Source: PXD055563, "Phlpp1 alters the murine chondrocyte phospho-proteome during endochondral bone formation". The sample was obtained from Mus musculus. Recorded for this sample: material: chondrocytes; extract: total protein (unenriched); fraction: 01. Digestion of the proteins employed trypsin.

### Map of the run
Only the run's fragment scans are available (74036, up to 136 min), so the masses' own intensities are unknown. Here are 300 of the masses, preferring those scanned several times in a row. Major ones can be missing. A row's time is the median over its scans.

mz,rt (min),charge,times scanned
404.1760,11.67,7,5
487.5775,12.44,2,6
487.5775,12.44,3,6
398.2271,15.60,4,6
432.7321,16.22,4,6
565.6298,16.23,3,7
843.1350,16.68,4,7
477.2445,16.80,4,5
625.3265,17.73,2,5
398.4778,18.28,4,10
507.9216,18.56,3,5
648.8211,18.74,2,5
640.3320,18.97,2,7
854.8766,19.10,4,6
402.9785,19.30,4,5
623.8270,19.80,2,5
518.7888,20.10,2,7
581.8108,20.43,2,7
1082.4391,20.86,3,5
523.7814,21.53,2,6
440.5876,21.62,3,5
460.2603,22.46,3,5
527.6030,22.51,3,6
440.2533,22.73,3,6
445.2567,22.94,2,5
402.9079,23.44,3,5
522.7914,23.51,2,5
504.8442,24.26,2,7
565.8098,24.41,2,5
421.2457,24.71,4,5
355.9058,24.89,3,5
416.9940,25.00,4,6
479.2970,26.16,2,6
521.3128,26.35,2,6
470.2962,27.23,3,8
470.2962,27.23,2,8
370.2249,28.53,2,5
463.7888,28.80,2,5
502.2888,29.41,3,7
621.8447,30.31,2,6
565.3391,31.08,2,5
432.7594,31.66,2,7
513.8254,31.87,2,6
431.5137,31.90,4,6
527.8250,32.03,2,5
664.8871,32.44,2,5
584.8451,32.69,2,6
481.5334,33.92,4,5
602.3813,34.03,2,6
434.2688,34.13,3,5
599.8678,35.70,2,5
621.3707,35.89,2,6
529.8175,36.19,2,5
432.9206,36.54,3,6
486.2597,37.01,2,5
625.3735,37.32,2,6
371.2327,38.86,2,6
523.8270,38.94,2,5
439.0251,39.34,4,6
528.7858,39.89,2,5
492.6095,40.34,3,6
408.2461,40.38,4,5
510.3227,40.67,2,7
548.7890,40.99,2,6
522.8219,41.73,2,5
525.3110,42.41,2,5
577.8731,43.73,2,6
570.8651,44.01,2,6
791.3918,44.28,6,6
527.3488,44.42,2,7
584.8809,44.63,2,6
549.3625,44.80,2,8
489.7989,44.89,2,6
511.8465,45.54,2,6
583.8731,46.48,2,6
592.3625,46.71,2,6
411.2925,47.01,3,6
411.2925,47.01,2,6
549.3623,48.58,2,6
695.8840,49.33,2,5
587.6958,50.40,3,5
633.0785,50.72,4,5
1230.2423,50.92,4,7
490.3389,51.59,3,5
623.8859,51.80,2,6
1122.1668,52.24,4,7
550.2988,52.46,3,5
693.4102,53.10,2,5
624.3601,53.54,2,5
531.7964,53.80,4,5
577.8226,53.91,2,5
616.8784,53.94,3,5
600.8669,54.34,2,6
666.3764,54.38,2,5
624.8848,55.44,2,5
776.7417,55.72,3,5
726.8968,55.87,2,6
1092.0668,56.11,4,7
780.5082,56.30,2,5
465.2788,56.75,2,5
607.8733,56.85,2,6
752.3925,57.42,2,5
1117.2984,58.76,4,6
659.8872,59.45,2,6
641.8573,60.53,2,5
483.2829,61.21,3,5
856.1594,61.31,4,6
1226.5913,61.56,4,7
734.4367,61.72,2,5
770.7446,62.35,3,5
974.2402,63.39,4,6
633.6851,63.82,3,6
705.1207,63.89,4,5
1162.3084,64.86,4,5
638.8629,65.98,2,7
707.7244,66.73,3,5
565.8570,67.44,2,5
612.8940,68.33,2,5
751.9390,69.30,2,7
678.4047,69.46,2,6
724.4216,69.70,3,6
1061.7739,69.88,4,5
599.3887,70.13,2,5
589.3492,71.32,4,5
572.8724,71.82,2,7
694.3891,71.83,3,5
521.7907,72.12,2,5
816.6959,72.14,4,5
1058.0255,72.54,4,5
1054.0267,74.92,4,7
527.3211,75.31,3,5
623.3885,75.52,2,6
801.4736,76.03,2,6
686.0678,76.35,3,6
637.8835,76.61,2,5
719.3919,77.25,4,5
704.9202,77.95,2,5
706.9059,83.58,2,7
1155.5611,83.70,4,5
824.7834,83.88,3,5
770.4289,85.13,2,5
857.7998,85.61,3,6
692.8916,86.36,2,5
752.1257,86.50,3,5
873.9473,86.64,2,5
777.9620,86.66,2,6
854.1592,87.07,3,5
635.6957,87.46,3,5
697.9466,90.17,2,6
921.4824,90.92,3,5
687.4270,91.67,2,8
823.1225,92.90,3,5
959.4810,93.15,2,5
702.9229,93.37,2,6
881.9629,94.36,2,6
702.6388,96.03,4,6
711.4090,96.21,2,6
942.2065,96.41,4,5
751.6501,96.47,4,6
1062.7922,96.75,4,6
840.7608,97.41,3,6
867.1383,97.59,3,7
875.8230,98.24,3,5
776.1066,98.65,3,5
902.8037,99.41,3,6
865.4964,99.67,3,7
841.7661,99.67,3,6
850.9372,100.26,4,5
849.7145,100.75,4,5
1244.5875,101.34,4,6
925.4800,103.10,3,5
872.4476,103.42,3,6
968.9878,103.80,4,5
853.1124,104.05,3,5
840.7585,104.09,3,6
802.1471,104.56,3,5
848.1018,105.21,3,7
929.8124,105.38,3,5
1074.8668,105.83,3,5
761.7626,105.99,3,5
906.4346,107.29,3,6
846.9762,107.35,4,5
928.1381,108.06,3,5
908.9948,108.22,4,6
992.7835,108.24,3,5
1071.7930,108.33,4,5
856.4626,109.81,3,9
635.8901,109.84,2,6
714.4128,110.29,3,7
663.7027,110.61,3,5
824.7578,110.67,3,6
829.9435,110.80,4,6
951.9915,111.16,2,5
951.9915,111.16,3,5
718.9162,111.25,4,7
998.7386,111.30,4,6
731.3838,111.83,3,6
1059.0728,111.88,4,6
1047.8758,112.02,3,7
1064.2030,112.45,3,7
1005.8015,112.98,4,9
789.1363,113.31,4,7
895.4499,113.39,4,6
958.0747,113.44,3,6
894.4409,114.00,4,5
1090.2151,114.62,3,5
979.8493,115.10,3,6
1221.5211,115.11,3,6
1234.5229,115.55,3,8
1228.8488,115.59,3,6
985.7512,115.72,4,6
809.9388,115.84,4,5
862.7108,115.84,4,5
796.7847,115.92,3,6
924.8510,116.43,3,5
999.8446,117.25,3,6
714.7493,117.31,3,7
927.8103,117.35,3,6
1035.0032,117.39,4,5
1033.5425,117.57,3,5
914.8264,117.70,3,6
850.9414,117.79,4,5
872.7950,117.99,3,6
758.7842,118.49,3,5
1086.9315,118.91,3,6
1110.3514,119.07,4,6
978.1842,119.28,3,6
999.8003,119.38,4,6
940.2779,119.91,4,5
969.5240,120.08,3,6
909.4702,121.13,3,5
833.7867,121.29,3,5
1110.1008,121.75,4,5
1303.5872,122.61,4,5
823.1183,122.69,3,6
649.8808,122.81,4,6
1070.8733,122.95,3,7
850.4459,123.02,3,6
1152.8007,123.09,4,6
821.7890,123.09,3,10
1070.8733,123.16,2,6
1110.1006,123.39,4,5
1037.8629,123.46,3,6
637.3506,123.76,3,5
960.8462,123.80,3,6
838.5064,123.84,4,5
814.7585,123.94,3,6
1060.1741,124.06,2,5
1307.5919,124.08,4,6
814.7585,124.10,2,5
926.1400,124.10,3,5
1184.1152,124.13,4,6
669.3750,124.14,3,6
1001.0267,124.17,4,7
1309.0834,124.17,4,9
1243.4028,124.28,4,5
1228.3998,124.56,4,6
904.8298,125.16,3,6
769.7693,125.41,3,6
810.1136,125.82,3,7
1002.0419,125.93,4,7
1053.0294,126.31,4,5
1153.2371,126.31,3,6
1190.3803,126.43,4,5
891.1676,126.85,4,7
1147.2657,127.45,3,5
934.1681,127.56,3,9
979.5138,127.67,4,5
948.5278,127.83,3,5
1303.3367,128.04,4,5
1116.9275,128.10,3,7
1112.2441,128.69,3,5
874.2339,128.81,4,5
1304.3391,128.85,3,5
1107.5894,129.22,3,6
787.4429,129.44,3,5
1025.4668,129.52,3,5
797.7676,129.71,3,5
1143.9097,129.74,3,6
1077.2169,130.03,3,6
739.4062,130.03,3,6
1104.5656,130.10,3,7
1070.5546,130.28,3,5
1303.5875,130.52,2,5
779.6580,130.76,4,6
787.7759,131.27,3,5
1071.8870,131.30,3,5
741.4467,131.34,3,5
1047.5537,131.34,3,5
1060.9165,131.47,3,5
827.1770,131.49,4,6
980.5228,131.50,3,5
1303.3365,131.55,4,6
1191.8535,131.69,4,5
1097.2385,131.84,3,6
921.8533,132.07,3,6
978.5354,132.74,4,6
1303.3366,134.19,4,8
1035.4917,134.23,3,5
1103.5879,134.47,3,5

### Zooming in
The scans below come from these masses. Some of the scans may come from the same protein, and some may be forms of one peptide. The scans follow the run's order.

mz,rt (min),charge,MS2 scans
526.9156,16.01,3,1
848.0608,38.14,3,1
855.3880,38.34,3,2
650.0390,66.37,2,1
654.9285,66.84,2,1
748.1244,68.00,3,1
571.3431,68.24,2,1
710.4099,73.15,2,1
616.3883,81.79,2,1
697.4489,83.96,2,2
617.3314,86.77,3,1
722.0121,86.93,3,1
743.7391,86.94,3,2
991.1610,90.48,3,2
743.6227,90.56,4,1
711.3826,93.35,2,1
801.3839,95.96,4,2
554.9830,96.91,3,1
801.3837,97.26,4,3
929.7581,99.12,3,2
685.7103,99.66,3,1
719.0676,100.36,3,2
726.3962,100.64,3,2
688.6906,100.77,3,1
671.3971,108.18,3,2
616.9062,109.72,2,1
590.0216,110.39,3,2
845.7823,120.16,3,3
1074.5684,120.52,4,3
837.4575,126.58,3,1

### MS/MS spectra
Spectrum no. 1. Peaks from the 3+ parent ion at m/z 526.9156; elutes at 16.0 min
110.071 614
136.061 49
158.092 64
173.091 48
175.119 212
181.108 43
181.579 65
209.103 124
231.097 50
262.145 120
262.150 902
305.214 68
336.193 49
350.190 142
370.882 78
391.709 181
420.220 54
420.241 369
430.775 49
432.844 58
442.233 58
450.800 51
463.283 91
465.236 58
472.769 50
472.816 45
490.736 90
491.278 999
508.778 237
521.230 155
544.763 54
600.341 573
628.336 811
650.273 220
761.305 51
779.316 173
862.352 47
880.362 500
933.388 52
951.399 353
What it could be:
1. (+304.21)-DAHATEESGDSR (secure, 99%)
Peaks accounted for: imm(H) (110.07); y(1)-NH3 (158.09); int AT (173.09); y(1) (175.12); int AH-CO (181.11); int AH (209.10); int TE (231.10); y(2) (262.15); intact tag (305.21); b(4)++ (350.19); b(5)-H2O++ (391.71); b(1) (420.24); a(2) (463.28); b(6)++ (465.24); b(2) (491.28); y(5) (521.23); a(3) (600.34); b(3) (628.34); y(6) (650.27); y(7)-H2O (761.31); y(7) (779.32); y(8)-H2O (862.35); y(8) (880.36); y(9)-H2O (933.39); y(9) (951.40)

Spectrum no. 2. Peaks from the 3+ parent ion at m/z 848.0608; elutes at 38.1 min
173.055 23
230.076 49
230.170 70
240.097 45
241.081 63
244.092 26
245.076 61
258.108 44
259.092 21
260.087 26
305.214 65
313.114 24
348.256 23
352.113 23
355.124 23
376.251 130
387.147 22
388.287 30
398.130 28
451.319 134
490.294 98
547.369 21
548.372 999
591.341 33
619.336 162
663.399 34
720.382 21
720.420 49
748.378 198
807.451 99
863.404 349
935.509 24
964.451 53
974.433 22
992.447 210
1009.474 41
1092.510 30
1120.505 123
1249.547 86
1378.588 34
What it could be:
1. (+304.21)-ANEEDEQEEGGDGASGDPK(+304.21) (secure, 99%)
Peaks accounted for: int GD (173.06); int GGD (230.08); int EQ-H2O (240.10); int EE-H2O (241.08); int NE (244.09); int ED (245.08); int EQ (258.11); int EE (259.09); int SGD (260.09); intact tag (305.21); a(1) (348.26); b(1) (376.25); int EQE (387.15); y(1) (451.32); b(2) (490.29); y(2) (548.37); a(3) (591.34); b(3) (619.34); y(3) (663.40); a(4) (720.38); y(4) (720.42); b(4) (748.38); y(5) (807.45); b(5) (863.40); y(7) (935.51); a(6) (964.45); b(6)-H2O (974.43); b(6) (992.45); a(7) (1092.51); b(7) (1120.51); b(8) (1249.55); b(9) (1378.59)

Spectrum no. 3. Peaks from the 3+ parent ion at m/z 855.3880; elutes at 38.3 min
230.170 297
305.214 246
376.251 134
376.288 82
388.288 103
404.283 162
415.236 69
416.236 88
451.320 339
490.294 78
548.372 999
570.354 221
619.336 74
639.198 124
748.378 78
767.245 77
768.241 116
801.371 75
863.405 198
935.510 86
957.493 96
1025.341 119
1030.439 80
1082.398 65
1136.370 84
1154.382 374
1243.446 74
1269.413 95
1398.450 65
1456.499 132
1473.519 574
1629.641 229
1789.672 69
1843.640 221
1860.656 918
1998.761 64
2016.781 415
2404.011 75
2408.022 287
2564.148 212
What it could be:
1. (+304.21)-ANEEDEQEEGGDGASGDPK(+304.21) plus a sodium ion in place of a proton (+21.982 Da), site not determined (uncertain, 40%)
Peaks accounted for: intact tag (305.21); b(1) (376.25); y(1) (451.32); b(2) (490.29); y(2) (548.37); b(3) (619.34); b(4) (748.38); b(5) (863.41); y(7) (935.51); b(12) (1629.64); b(17)-H2O (1998.76); b(17) (2016.78); precursor (2564.15)

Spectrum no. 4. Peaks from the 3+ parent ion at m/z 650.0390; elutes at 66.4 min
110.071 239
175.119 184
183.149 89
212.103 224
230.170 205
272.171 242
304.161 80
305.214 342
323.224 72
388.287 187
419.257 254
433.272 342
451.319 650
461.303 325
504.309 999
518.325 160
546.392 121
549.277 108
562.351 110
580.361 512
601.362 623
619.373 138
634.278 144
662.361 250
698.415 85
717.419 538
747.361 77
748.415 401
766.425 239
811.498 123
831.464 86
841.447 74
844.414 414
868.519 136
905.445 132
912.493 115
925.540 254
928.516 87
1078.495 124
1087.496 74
What it could be:
1. (+304.21)-QAPPLGGVSAGEEK(+304.21) (secure, 99%)
Peaks accounted for: intact tag (305.21); b(1) (433.27); y(1) (451.32); b(2) (504.31); y(2)-H2O (562.35); y(2) (580.36); b(3) (601.36); b(4) (698.42); y(4)-H2O (748.42); y(4) (766.43); b(5) (811.50); b(6) (868.52); b(7) (925.54)

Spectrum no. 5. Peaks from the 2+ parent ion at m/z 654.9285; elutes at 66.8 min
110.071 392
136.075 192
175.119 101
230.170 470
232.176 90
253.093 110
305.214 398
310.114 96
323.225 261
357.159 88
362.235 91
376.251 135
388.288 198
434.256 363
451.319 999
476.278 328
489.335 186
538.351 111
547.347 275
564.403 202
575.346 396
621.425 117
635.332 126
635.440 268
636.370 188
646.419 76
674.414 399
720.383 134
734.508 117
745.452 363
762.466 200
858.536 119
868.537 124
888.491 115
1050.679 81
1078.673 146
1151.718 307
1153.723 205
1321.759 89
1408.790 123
What it could be:
1. (+304.21)-GNVVAIK(+304.21) (secure, 99%)
Peaks accounted for: intact tag (305.21); b(1) (362.24); y(1) (451.32); b(2) (476.28); a(3) (547.35); y(2) (564.40); b(3) (575.35); y(3) (635.44); precursor-NH3++ (646.42); b(4) (674.41); y(4) (734.51); b(5) (745.45); b(6) (858.54)

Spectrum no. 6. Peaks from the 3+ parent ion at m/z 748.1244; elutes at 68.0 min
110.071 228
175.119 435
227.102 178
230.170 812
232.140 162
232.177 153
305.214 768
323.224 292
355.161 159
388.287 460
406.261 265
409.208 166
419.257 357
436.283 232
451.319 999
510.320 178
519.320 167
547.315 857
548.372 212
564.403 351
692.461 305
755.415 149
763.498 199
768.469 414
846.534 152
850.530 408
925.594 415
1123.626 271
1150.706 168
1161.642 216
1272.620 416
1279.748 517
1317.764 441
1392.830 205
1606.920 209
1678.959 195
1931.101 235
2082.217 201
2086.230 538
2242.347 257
What it could be:
1. (+304.21)-TSK(+304.21)PQELSAGALK(+304.21) (secure, 99%)
Peaks accounted for: intact tag (305.21); int PQE (355.16); b(1) (406.26); y(1) (451.32); y(2) (564.40); y(4) (692.46); y(5) (763.50); y(6) (850.53); b(3) (925.59); b(5) (1150.71); b(6) (1279.75); y(10) (1317.76); b(7) (1392.83); b(11) (1678.96); precursor (2242.35)

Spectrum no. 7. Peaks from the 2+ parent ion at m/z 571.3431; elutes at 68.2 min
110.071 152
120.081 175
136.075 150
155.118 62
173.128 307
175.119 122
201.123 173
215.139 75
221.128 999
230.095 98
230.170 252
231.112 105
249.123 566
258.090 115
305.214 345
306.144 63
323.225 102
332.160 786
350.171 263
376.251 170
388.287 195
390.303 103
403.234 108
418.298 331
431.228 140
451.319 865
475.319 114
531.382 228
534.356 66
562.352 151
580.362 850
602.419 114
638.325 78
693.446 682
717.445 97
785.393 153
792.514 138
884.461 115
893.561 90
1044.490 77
What it could be:
1. TFTVIEK(+304.21) (secure, 99%)
Peaks accounted for: imm(F) (120.08); int TV-CO (173.13); int TV (201.12); a(2) (221.13); b(2)-H2O (231.11); b(2) (249.12); intact tag (305.21); b(3)-H2O (332.16); b(3) (350.17); b(4)-H2O (431.23); y(1) (451.32); y(2)-H2O (562.35); y(2) (580.36); y(3) (693.45); y(4) (792.51); y(5) (893.56)

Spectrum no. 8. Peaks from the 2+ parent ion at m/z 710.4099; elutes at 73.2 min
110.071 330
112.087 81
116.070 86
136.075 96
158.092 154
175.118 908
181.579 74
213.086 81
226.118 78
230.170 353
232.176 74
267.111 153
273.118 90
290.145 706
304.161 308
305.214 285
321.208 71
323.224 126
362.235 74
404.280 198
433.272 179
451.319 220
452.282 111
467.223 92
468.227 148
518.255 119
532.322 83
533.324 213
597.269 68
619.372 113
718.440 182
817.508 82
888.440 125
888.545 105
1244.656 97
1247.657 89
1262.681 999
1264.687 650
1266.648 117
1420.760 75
What it could be:
1. (+304.21)-GLGSVVAVEER (secure, 99%)
Peaks accounted for: imm(R-NH3) (112.09); y(1)-NH3 (158.09); y(1) (175.12); y(2) (304.16); intact tag (305.21); b(1) (362.24); b(4) (619.37); b(5) (718.44); b(6) (817.51); b(7) (888.55)

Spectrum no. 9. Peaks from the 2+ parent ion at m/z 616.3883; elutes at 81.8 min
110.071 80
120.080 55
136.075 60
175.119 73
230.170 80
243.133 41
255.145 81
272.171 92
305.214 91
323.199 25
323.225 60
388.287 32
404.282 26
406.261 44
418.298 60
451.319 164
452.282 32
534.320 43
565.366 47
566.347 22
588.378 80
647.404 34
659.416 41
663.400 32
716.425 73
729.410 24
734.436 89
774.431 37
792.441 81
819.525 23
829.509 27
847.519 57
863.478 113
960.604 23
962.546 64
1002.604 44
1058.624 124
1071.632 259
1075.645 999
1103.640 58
What it could be:
1. (+304.21)-TQLSLLPR (secure, 99%)
Peaks accounted for: y(1) (175.12); y(2)-NH3 (255.15); y(2) (272.17); intact tag (305.21); b(1) (406.26); b(2) (534.32); b(3) (647.40); b(4)-H2O (716.43); b(4) (734.44); a(5) (819.53); b(5)-H2O (829.51); b(5) (847.52); b(6) (960.60)

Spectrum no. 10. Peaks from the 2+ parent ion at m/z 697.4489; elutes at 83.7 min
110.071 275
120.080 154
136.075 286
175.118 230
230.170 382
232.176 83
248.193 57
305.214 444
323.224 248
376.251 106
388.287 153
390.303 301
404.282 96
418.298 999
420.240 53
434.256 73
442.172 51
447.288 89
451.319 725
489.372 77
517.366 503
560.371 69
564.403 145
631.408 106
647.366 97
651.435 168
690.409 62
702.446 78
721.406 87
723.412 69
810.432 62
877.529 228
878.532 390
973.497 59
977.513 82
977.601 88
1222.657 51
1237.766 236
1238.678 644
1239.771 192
What it could be:
1. (+304.21)-LVPESLK(+304.21) (probable, 95%)
Peaks accounted for: intact tag (305.21); a(1) (390.30); b(1) (418.30); y(1) (451.32); a(2) (489.37); b(2) (517.37); y(2) (564.40); y(3) (651.44); y(5) (877.53)

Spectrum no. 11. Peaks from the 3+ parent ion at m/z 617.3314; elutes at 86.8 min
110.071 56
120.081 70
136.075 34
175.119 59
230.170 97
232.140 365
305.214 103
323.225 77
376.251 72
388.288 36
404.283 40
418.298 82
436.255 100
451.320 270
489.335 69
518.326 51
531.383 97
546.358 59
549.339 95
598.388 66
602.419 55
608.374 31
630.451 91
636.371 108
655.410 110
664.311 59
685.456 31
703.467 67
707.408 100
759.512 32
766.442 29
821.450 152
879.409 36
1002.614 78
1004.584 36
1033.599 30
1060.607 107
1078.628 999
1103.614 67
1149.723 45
What it could be:
1. (+304.21)-MLSANMDQGFK(+304.21) (secure, 99%)
Peaks accounted for: imm(F) (120.08); intact tag (305.21); b(1) (436.26); y(1) (451.32); b(2) (549.34); y(2) (598.39); a(3) (608.37); b(3) (636.37); y(3) (655.41); b(4) (707.41); y(4)-NH3 (766.44); b(5) (821.45)

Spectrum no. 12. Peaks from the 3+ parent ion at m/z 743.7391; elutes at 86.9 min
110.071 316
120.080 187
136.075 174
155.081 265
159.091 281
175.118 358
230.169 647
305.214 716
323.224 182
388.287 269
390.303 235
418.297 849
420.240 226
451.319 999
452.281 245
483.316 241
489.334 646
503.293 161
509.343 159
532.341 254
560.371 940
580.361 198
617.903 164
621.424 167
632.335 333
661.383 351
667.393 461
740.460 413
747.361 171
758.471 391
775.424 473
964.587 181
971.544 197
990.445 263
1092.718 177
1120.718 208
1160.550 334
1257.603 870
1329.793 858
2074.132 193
What it could be:
1. (+304.21)-IAAPTITPGLNEDESLQR (secure, 99%)
Peaks accounted for: int PG (155.08); y(1) (175.12); intact tag (305.21); a(1) (390.30); b(1) (418.30); b(2) (489.33); y(4) (503.29); b(3) (560.37); y(5) (632.34); b(5)-H2O (740.46); y(6) (747.36); b(5) (758.47); y(8) (990.45); y(10) (1160.55); y(11) (1257.60)

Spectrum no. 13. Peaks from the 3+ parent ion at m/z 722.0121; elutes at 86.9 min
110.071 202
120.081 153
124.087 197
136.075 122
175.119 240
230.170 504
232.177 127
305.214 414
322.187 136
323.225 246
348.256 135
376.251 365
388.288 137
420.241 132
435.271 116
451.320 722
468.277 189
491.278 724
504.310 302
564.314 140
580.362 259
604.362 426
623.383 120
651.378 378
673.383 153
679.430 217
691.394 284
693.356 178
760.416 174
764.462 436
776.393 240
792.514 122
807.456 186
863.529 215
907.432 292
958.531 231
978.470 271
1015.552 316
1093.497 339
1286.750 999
What it could be:
1. (+304.21)-GEISSTQDAM(+15.99)MEEIFR (favoured, 65%)
2. (+304.21)-GEISSTQDAMM(+15.99)EEIFR (outside chance, 35%)
The fragments leave the site open.
Peaks accounted for (top candidate): imm(F) (120.08); y(1) (175.12); intact tag (305.21); y(2) (322.19); y(3) (435.27); b(2) (491.28); y(4) (564.31); b(3) (604.36); b(4)-H2O (673.38); b(4) (691.39); y(5) (693.36); b(5)-H2O (760.42); y(7)-CH4SO (907.43); y(8)-CH4SO (978.47); y(9)-CH4SO (1093.50)

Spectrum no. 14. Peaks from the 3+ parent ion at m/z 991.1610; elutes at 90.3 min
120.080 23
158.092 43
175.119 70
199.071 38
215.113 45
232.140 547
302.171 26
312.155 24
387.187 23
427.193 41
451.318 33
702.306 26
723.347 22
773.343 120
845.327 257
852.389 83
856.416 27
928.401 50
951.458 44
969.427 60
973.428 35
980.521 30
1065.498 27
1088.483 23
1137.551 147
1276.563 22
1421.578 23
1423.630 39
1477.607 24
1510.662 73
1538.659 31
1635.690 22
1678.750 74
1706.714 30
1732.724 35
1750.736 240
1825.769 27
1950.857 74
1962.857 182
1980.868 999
What it could be:
1. (+304.21)-DSSEEVNLSQIVPC(+57.02)EPSSEEK(+304.21) (probable, 90%)
Peaks accounted for: y(1) (451.32); b(4) (723.35); b(5) (852.39); b(6) (951.46); y(6) (980.52); b(7) (1065.50)

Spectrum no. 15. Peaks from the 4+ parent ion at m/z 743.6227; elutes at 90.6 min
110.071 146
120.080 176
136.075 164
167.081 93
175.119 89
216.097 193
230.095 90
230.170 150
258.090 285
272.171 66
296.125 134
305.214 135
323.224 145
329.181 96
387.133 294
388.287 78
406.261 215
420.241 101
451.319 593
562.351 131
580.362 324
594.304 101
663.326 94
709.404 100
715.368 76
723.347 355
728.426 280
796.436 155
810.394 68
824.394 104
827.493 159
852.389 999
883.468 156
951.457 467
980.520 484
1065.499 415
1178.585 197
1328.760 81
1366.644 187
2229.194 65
Same neutral mass as scan 14, at another charge and at about the same time. The peaks in common include that scan's b(4), b(5), b(6), b(7), y(1) and y(6).
What it could be:
1. (+304.21)-DSSEEVNLSQIVPC(+57.02)EPSSEEK(+304.21) (secure, 99%)
Peaks accounted for: int SQ (216.10); int PC(+57.02)-CO (230.10); int PC(+57.02) (258.09); intact tag (305.21); int LSQ (329.18); int PC(+57.02)E (387.13); b(1) (420.24); y(1) (451.32); y(2)-H2O (562.35); y(2) (580.36); b(3) (594.30); y(3) (709.40); b(4) (723.35); y(4) (796.44); a(5) (824.39); b(5) (852.39); y(5) (883.47); b(6) (951.46); y(6) (980.52); b(7) (1065.50); b(8) (1178.59); y(9) (1366.64)

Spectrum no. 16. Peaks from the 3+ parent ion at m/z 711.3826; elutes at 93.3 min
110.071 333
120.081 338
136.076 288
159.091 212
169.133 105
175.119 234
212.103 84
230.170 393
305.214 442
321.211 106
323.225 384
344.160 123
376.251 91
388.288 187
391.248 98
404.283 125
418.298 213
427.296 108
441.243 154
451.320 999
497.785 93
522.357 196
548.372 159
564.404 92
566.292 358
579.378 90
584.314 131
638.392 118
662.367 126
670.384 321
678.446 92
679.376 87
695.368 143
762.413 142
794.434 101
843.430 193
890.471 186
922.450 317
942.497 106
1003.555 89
What it could be:
1. (+304.21)-TC(+57.02)PVQLWVSATPPAGSR picked at isotope +1 (secure, 99%)
Peaks accounted for: imm(W) (159.09); y(1) (175.12); intact tag (305.21); b(2) (566.29); y(6) (584.31); b(4) (762.41); y(9) (843.43); b(5) (890.47); y(10) (942.50); b(6) (1003.56)

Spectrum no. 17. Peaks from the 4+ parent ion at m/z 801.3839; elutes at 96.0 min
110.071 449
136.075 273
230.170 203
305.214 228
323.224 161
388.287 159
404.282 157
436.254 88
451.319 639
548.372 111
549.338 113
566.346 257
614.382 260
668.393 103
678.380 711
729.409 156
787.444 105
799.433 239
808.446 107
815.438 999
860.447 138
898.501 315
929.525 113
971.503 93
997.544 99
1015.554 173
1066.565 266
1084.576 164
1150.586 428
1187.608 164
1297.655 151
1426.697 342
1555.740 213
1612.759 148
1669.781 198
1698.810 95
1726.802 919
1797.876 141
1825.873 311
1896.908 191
What it could be:
1. (+304.21)-VTYMVHDFEEGGGVAMGM(+15.99)YNQDK(+304.21) (uncertain, 60%)
2. (+304.21)-VTYMVHDFEEGGGVAM(+15.99)GMYNQDK(+304.21) (uncertain, 40%)
The fragments leave the site open.
Peaks accounted for (top candidate): imm(H) (110.07); imm(Y) (136.08); intact tag (305.21); b(1) (404.28); y(1) (451.32); y(2) (566.35); b(3) (668.39); b(4) (799.43); y(4) (808.45); b(5) (898.50); y(5) (971.50); b(7) (1150.59); b(8) (1297.66); b(9) (1426.70); b(10) (1555.74); b(11) (1612.76); b(12) (1669.78); a(13) (1698.81); b(13) (1726.80); a(14) (1797.88); b(14) (1825.87); b(15) (1896.91)
Apparently also in the isolation window: (+304.21)-MLEHLSSLPTQMDYK(+304.21), charge 3, m/z 801.10; its peaks: b(2) (549.34); y(2) (614.38); b(3) (678.38); y(3) (729.41); b(4) (815.44); y(4) (860.45); b(6) (1015.55)

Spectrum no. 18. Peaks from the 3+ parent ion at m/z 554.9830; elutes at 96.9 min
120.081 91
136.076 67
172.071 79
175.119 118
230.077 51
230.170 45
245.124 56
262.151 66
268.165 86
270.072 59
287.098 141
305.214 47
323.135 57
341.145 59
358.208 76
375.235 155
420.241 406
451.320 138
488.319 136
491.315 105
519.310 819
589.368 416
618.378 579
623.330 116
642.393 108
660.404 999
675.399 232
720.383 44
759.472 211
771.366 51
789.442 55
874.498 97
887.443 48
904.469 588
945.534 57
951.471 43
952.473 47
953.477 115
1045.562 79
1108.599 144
What it could be:
1. (+304.21)-DVVGNDVATILSR (secure, 99%)
Peaks accounted for: int GN (172.07); y(1) (175.12); int ND (230.08); y(2)-NH3 (245.12); y(2) (262.15); int GND (287.10); intact tag (305.21); y(3)-NH3 (358.21); y(3) (375.24); b(1) (420.24); y(4) (488.32); a(2) (491.32); b(2) (519.31); y(5) (589.37); b(3) (618.38); y(6)-H2O (642.39); y(6) (660.40); b(4) (675.40); y(7) (759.47); b(5) (789.44); y(8) (874.50); b(6)-NH3 (887.44); b(6) (904.47); y(10) (1045.56)

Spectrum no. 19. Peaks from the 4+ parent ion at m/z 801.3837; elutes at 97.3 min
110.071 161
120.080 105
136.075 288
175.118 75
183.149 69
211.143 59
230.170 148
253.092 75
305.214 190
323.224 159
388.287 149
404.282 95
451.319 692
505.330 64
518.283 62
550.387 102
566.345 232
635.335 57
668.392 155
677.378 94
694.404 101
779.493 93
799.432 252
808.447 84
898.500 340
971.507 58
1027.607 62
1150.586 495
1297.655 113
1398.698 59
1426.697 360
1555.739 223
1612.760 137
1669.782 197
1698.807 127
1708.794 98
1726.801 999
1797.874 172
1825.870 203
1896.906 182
What it could be:
1. (+304.21)-VTYMVHDFEEGGGVAMGM(+15.99)YNQDK(+304.21) (uncertain, 55%)
2. (+304.21)-VTYMVHDFEEGGGVAM(+15.99)GMYNQDK(+304.21) (uncertain, 45%)
The fragments leave the site open.
Peaks accounted for (top candidate): imm(H) (110.07); imm(F) (120.08); imm(Y) (136.08); int HD (253.09); intact tag (305.21); b(1) (404.28); y(1) (451.32); b(2) (505.33); b(6)++ (518.28); y(2) (566.35); b(3) (668.39); y(3)-NH3 (677.38); y(3) (694.40); b(4) (799.43); y(4) (808.45); b(5) (898.50); y(5) (971.51); b(7) (1150.59); b(8) (1297.66); a(9) (1398.70); b(9) (1426.70); b(10) (1555.74); b(11) (1612.76); b(12) (1669.78); a(13) (1698.81); b(13)-H2O (1708.79); b(13) (1726.80); a(14) (1797.87); b(14) (1825.87); b(15) (1896.91)

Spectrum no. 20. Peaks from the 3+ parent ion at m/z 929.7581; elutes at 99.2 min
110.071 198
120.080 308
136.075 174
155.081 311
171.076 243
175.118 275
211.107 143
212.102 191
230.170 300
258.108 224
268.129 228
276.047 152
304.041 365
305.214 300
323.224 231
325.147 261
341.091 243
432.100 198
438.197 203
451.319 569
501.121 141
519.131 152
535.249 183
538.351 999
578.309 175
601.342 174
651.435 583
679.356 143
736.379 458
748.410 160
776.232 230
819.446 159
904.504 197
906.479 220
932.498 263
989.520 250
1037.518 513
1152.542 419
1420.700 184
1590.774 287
What it could be:
1. (+304.21)-GSQVTHSSLEM(+15.99)PC(+57.02)YDSDDANPR picked at isotope +1 (outside chance, 25%)
2. (+304.21)-GSQ(+0.98)VTHSSLEM(+15.99)PC(+57.02)YDSDDANPR (outside chance, 15%)
3. (+304.21)-LSHSGSSDC(+57.02)GSGC(+57.02)GSSM(+15.99)VREPRR picked at isotope +1 (outside chance, 15%)
Peaks accounted for (top candidate): imm(H) (110.07); imm(Y) (136.08); y(1) (175.12); intact tag (305.21)

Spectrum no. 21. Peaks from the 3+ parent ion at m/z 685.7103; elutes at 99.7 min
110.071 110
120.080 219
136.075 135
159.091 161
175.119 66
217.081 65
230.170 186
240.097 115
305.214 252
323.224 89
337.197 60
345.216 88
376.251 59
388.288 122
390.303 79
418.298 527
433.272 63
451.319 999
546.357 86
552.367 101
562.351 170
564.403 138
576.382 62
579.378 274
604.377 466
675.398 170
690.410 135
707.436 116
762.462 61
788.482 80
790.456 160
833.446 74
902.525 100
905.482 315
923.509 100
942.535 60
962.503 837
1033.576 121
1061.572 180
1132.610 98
What it could be:
1. (+304.21)-LWWDGVASEQQK(+304.21) (secure, 99%)
Peaks accounted for: imm(W) (159.09); int SE (217.08); intact tag (305.21); a(1) (390.30); b(1) (418.30); y(1) (451.32); y(2)-NH3 (562.35); a(2) (576.38); y(2) (579.38); b(2) (604.38); y(3)-NH3 (690.41); y(3) (707.44); a(3) (762.46); b(3) (790.46); b(4) (905.48); y(5) (923.51); b(5) (962.50); a(6) (1033.58); b(6) (1061.57); b(7) (1132.61)

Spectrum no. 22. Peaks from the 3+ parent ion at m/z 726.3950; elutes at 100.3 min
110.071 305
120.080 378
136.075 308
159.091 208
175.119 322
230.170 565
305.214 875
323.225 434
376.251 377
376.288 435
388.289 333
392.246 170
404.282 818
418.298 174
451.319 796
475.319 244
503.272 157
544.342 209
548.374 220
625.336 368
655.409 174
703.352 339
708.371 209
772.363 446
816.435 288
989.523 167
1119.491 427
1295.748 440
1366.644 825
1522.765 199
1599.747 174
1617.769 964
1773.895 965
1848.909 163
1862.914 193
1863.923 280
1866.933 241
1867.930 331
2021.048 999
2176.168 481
What it could be:
1. (+304.21)-PHPFQNM(+15.99)PGAIRPAAPR (outside chance, 30%)
Peaks accounted for: imm(H) (110.07); imm(F) (120.08); y(1) (175.12); intact tag (305.21); y(12)-NH3++ (625.34)

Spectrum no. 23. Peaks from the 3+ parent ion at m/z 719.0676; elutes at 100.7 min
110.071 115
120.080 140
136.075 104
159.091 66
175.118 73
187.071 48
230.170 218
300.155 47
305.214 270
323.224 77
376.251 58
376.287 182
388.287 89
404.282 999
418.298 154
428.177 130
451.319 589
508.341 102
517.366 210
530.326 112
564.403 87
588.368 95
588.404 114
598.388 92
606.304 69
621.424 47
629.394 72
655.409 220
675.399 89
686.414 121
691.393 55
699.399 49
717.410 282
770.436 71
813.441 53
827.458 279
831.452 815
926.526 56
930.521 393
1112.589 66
What it could be:
1. (+304.21)-VPSENVLGEVGDGFK(+304.21) (secure, 99%)
Peaks accounted for: imm(F) (120.08); int GE (187.07); int LGE (300.16); intact tag (305.21); a(1) (376.29); b(1) (404.28); int PSEN (428.18); y(1) (451.32); b(3) (588.37); y(2) (598.39); y(3) (655.41); b(4)-H2O (699.40); b(4) (717.41); y(4) (770.44); b(5)-H2O (813.44); y(5) (827.46); b(5) (831.45); y(6) (926.53); b(6) (930.52); y(8) (1112.59)

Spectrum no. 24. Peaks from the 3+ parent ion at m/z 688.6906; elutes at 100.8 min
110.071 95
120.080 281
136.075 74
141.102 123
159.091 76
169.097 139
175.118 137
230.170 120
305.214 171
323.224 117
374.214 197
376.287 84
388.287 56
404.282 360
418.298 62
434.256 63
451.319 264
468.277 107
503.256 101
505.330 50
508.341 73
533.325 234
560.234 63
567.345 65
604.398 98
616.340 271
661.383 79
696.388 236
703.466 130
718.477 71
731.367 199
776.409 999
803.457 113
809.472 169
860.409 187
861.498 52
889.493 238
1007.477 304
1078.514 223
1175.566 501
What it could be:
1. (+304.21)-VEQDLPAFEDLEGAAR (secure, 99%)
Peaks accounted for: imm(F) (120.08); int PA-CO (141.10); int PA (169.10); y(1) (175.12); intact tag (305.21); y(4) (374.21); a(1) (376.29); b(1) (404.28); y(5) (503.26); a(2) (505.33); b(2) (533.33); int PAFED (560.23); y(6) (616.34); b(3) (661.38); y(7) (731.37); b(4) (776.41); y(8) (860.41); a(5) (861.50); b(5) (889.49); y(9) (1007.48); y(10) (1078.51); y(11) (1175.57)

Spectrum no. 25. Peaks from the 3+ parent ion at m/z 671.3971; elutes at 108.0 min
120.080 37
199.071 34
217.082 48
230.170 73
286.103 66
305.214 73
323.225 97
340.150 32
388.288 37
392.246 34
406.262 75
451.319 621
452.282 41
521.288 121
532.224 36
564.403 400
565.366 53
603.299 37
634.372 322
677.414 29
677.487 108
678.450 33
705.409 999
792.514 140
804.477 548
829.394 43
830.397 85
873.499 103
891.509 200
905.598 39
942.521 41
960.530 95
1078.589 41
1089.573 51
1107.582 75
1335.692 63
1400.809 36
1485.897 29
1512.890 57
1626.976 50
What it could be:
1. (+304.21)-SELAVSSELDLLK(+304.21) (secure, 99%)
Peaks accounted for: int SE-H2O (199.07); int SE (217.08); intact tag (305.21); b(1) (392.25); y(1) (451.32); b(2) (521.29); y(2) (564.40); b(3) (634.37); a(4) (677.41); y(3) (677.49); b(4) (705.41); y(4) (792.51); b(5) (804.48); b(6)-H2O (873.50); b(6) (891.51); y(5) (905.60); b(7)-H2O (960.53); b(8)-H2O (1089.57); b(8) (1107.58); b(10) (1335.69)

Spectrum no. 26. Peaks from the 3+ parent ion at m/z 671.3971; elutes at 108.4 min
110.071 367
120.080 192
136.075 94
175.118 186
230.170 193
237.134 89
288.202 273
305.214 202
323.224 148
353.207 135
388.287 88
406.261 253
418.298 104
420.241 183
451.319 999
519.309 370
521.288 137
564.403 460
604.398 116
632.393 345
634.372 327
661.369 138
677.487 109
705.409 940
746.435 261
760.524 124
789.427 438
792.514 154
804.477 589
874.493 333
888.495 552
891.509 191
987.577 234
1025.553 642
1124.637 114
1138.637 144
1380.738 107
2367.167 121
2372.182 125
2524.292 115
Same precursor as scan 25 and at about the same time. Recurring here: that scan's b(3), b(4), b(5), b(6), y(1), y(2), y(3) and y(4).
What it could be:
1. (+304.21)-SELAVSSELDLLK(+304.21) (secure, 99%)
Peaks accounted for: intact tag (305.21); y(1) (451.32); b(2) (521.29); y(2) (564.40); b(3) (634.37); y(3) (677.49); b(4) (705.41); y(4) (792.51); b(5) (804.48); b(6) (891.51)

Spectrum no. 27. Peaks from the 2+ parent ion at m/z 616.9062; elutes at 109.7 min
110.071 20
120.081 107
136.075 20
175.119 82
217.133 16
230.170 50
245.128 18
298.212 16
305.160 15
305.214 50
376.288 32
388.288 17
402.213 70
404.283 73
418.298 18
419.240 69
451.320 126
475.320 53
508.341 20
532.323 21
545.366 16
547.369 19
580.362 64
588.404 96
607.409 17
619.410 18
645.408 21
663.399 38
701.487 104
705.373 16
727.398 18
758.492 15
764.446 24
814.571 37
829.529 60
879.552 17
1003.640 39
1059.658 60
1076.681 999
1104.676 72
What it could be:
1. (+304.21)-VAIIIPFR (uncertain, 50%)
2. (+304.21)-VAILIPFR (uncertain, 50%)
Mass alone cannot separate the I and L versions.
Peaks accounted for (top candidate): imm(F) (120.08); y(1) (175.12); int AII (298.21); y(2)-NH3 (305.16); intact tag (305.21); a(1) (376.29); y(3)-NH3 (402.21); b(1) (404.28); y(3) (419.24); b(2) (475.32); y(4) (532.32); b(3) (588.40); y(5) (645.41); b(4) (701.49); y(6) (758.49); b(5) (814.57); y(7) (829.53)

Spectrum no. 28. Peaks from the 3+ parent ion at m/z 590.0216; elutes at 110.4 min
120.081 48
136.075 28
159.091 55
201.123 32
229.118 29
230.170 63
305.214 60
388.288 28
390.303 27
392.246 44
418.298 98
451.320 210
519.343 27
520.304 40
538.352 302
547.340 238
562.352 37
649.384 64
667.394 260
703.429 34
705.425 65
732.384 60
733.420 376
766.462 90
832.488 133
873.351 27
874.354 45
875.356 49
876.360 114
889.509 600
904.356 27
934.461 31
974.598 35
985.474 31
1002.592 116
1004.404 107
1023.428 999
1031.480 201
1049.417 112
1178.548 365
What it could be:
1. (+304.21)-LEWVGLVESK(+304.21) (secure, 99%)
Peaks accounted for: imm(W) (159.09); int VE-CO (201.12); int VE (229.12); intact tag (305.21); a(1) (390.30); b(1) (418.30); y(1) (451.32); a(2) (519.34); y(2) (538.35); b(2) (547.34); y(3)-H2O (649.38); y(3) (667.39); a(3) (705.43); b(3) (733.42); y(4) (766.46); b(4) (832.49); b(5) (889.51); a(6) (974.60); b(6) (1002.59)

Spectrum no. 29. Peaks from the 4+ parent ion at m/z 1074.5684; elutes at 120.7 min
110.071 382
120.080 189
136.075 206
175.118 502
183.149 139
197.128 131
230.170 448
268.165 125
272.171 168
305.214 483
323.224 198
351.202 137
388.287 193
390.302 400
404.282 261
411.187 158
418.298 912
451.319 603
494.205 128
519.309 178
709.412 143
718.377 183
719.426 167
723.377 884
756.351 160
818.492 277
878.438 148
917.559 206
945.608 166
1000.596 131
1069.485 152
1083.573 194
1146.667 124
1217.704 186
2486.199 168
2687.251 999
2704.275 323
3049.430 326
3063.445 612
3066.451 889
What it could be:
1. (+304.21)-VSVEVVTAGAPALSLPPLPPTDPEIEEGEIVQPEEEPR (uncertain, 60%)
Peaks accounted for: y(1) (175.12); y(2) (272.17); intact tag (305.21); b(1) (404.28); b(4) (719.43); y(6) (756.35); b(5) (818.49); b(6) (917.56); b(7)-H2O (1000.60); b(9) (1146.67); b(10) (1217.70)

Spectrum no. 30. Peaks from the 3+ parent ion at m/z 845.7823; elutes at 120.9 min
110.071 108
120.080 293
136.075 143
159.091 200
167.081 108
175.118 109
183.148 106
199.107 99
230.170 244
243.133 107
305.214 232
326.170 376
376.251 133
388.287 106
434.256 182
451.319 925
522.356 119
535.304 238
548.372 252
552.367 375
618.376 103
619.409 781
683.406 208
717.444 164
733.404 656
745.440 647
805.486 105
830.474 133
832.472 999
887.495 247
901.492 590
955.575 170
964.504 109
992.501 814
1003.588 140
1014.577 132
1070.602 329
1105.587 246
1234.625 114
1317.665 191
What it could be:
1. (+304.21)-ALEDVC(+57.02)IETIEAGFMTK(+304.21) (secure, 99%)
Peaks accounted for: imm(F) (120.08); int LE (243.13); intact tag (305.21); b(1) (376.25); y(1) (451.32); y(2) (552.37); b(3) (618.38); y(3) (683.41); b(4) (733.40); y(4) (830.47); b(5) (832.47); y(5) (887.50); a(6) (964.50); b(6) (992.50); b(7) (1105.59); b(8) (1234.63); b(9)-H2O (1317.67)
Apparently also in the isolation window: (+304.21)-ETPLPIDPSMFPTWPAK(+304.21), charge 3, m/z 845.80; its peaks: y(2) (522.36); b(2) (535.30); y(3) (619.41); b(4) (745.44); y(4) (805.49); b(6) (955.58); y(6) (1003.59); b(7) (1070.60)

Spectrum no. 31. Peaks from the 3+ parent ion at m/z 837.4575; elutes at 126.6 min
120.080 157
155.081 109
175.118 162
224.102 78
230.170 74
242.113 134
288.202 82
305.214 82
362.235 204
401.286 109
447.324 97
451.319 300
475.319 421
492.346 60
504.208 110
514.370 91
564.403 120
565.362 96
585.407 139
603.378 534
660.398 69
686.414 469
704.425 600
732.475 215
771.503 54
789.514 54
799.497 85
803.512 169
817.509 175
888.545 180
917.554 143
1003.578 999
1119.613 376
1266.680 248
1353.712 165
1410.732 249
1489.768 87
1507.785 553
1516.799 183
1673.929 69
What it could be:
1. (+304.21)-GIQTLADPGSFDSNAFALLLR (secure, 99%)
Peaks accounted for: imm(F) (120.08); int PG (155.08); y(1) (175.12); int PGS-H2O (224.10); int PGS (242.11); y(2) (288.20); intact tag (305.21); b(1) (362.24); y(3) (401.29); a(2) (447.32); b(2) (475.32); int PGSFD (504.21); y(4) (514.37); y(5) (585.41); b(3) (603.38); b(4)-H2O (686.41); b(4) (704.43); y(6) (732.48); a(5) (789.51); b(5)-H2O (799.50); y(7) (803.51); b(5) (817.51); b(6) (888.55); y(8) (917.55); b(7) (1003.58); y(10) (1119.61); y(11) (1266.68); y(12) (1353.71); y(13) (1410.73); y(14) (1507.79)

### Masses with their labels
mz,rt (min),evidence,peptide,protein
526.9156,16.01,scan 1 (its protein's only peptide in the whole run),(+304.21)-DAHATEESGDSR,Tp53 (rests on one peptide)
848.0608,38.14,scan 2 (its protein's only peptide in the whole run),(+304.21)-ANEEDEQEEGGDGASGDPK(+304.21),Pdap1 (rests on one peptide)
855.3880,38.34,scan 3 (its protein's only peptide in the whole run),"(+304.21)-ANEEDEQEEGGDGASGDPK(+304.21), carrying a sodium ion in place of a proton (+21.982 Da) at an undetermined site (only a guess)","Pdap1, if the peptide is right (rests on one peptide)"
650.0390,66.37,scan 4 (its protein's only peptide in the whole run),(+304.21)-QAPPLGGVSAGEEK(+304.21),Rrp8 (rests on one peptide)
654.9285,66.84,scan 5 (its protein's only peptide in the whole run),(+304.21)-GNVVAIK(+304.21),Npr2 (rests on one peptide)
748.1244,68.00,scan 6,(+304.21)-TSK(+304.21)PQELSAGALK(+304.21),Ptpn12
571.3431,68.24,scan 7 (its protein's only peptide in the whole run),TFTVIEK(+304.21),Ech1 (rests on one peptide)
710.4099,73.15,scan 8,(+304.21)-GLGSVVAVEER,Man2b2
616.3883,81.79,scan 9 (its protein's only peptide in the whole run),(+304.21)-TQLSLLPR,Sart3 (rests on one peptide)
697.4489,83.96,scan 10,(+304.21)-LVPESLK(+304.21),Spart
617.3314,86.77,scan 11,(+304.21)-MLSANMDQGFK(+304.21),Acadvl
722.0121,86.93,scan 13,(+304.21)-GEISSTQDAM(+15.99)MEEIFR (site uncertain),Blmh
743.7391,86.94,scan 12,(+304.21)-IAAPTITPGLNEDESLQR,Cask
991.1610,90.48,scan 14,(+304.21)-DSSEEVNLSQIVPC(+57.02)EPSSEEK(+304.21),Spart
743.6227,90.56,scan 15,(+304.21)-DSSEEVNLSQIVPC(+57.02)EPSSEEK(+304.21),Spart
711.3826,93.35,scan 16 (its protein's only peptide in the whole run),(+304.21)-TC(+57.02)PVQLWVSATPPAGSR picked at isotope +1,Tp53 (rests on one peptide)
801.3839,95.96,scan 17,(+304.21)-VTYMVHDFEEGGGVAMGM(+15.99)YNQDK(+304.21) (site uncertain),Idh1
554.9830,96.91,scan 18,(+304.21)-DVVGNDVATILSR,Wasf2
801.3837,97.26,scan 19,(+304.21)-VTYMVHDFEEGGGVAMGM(+15.99)YNQDK(+304.21) (site uncertain),Idh1
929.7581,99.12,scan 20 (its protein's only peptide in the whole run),(+304.21)-GSQVTHSSLEM(+15.99)PC(+57.02)YDSDDANPR picked at isotope +1 (only a guess),"Nav1, if the peptide is right (rests on one peptide)"
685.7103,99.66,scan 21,(+304.21)-LWWDGVASEQQK(+304.21),Man2b2
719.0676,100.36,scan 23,(+304.21)-VPSENVLGEVGDGFK(+304.21),Acadvl
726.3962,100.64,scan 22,(+304.21)-PHPFQNM(+15.99)PGAIRPAAPR (only a guess),-
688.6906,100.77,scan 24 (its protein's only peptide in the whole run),(+304.21)-VEQDLPAFEDLEGAAR,P4ha3 (rests on one peptide)
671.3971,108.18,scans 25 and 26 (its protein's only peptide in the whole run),(+304.21)-SELAVSSELDLLK(+304.21),Lgals3bp (rests on one peptide)
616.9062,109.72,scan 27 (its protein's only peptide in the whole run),(+304.21)-VAIIIPFR (I or L uncertain),B4galt1 (or a close relative) (rests on one peptide)
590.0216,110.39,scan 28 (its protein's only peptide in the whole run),(+304.21)-LEWVGLVESK(+304.21),Papola (or a close relative) (rests on one peptide)
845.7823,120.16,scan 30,(+304.21)-ALEDVC(+57.02)IETIEAGFMTK(+304.21),Idh1
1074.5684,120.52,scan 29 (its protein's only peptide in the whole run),(+304.21)-VSVEVVTAGAPALSLPPLPPTDPEIEEGEIVQPEEEPR (uncertain),"Scaf1, if the peptide is right (rests on one peptide)"
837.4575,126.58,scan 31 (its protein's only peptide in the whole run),(+304.21)-GIQTLADPGSFDSNAFALLLR,Commd3 (rests on one peptide)

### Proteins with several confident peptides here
- Scans 1 and 16: 2 peptides of Cellular tumor antigen p53 (Tp53, P02340). These scans cover residues 137-153 and 349-360 of its 390 residues.
- Scans 8 and 21: 2 peptides of Epididymis-specific alpha-mannosidase (Man2b2, O54782). These scans cover residues 82-93 and 953-963 of its 1018 residues.
- Scans 10, 14 and 15: 2 peptides of Spartin (Spart, Q8R1X6). These scans cover residues 396-416 and 524-530 of its 671 residues.
- Scans 11 and 23: 2 peptides of Very long-chain specific acyl-CoA dehydrogenase, mitochondrial (Acadvl, P50544). These scans cover residues 318-332 and 400-410 of its 656 residues.
- Scans 17, 19 and 30: 2 peptides of Isocitrate dehydrogenase [NADP] cytoplasmic (Idh1, O88844). These scans cover residues 165-187 and 358-374 of its 414 residues.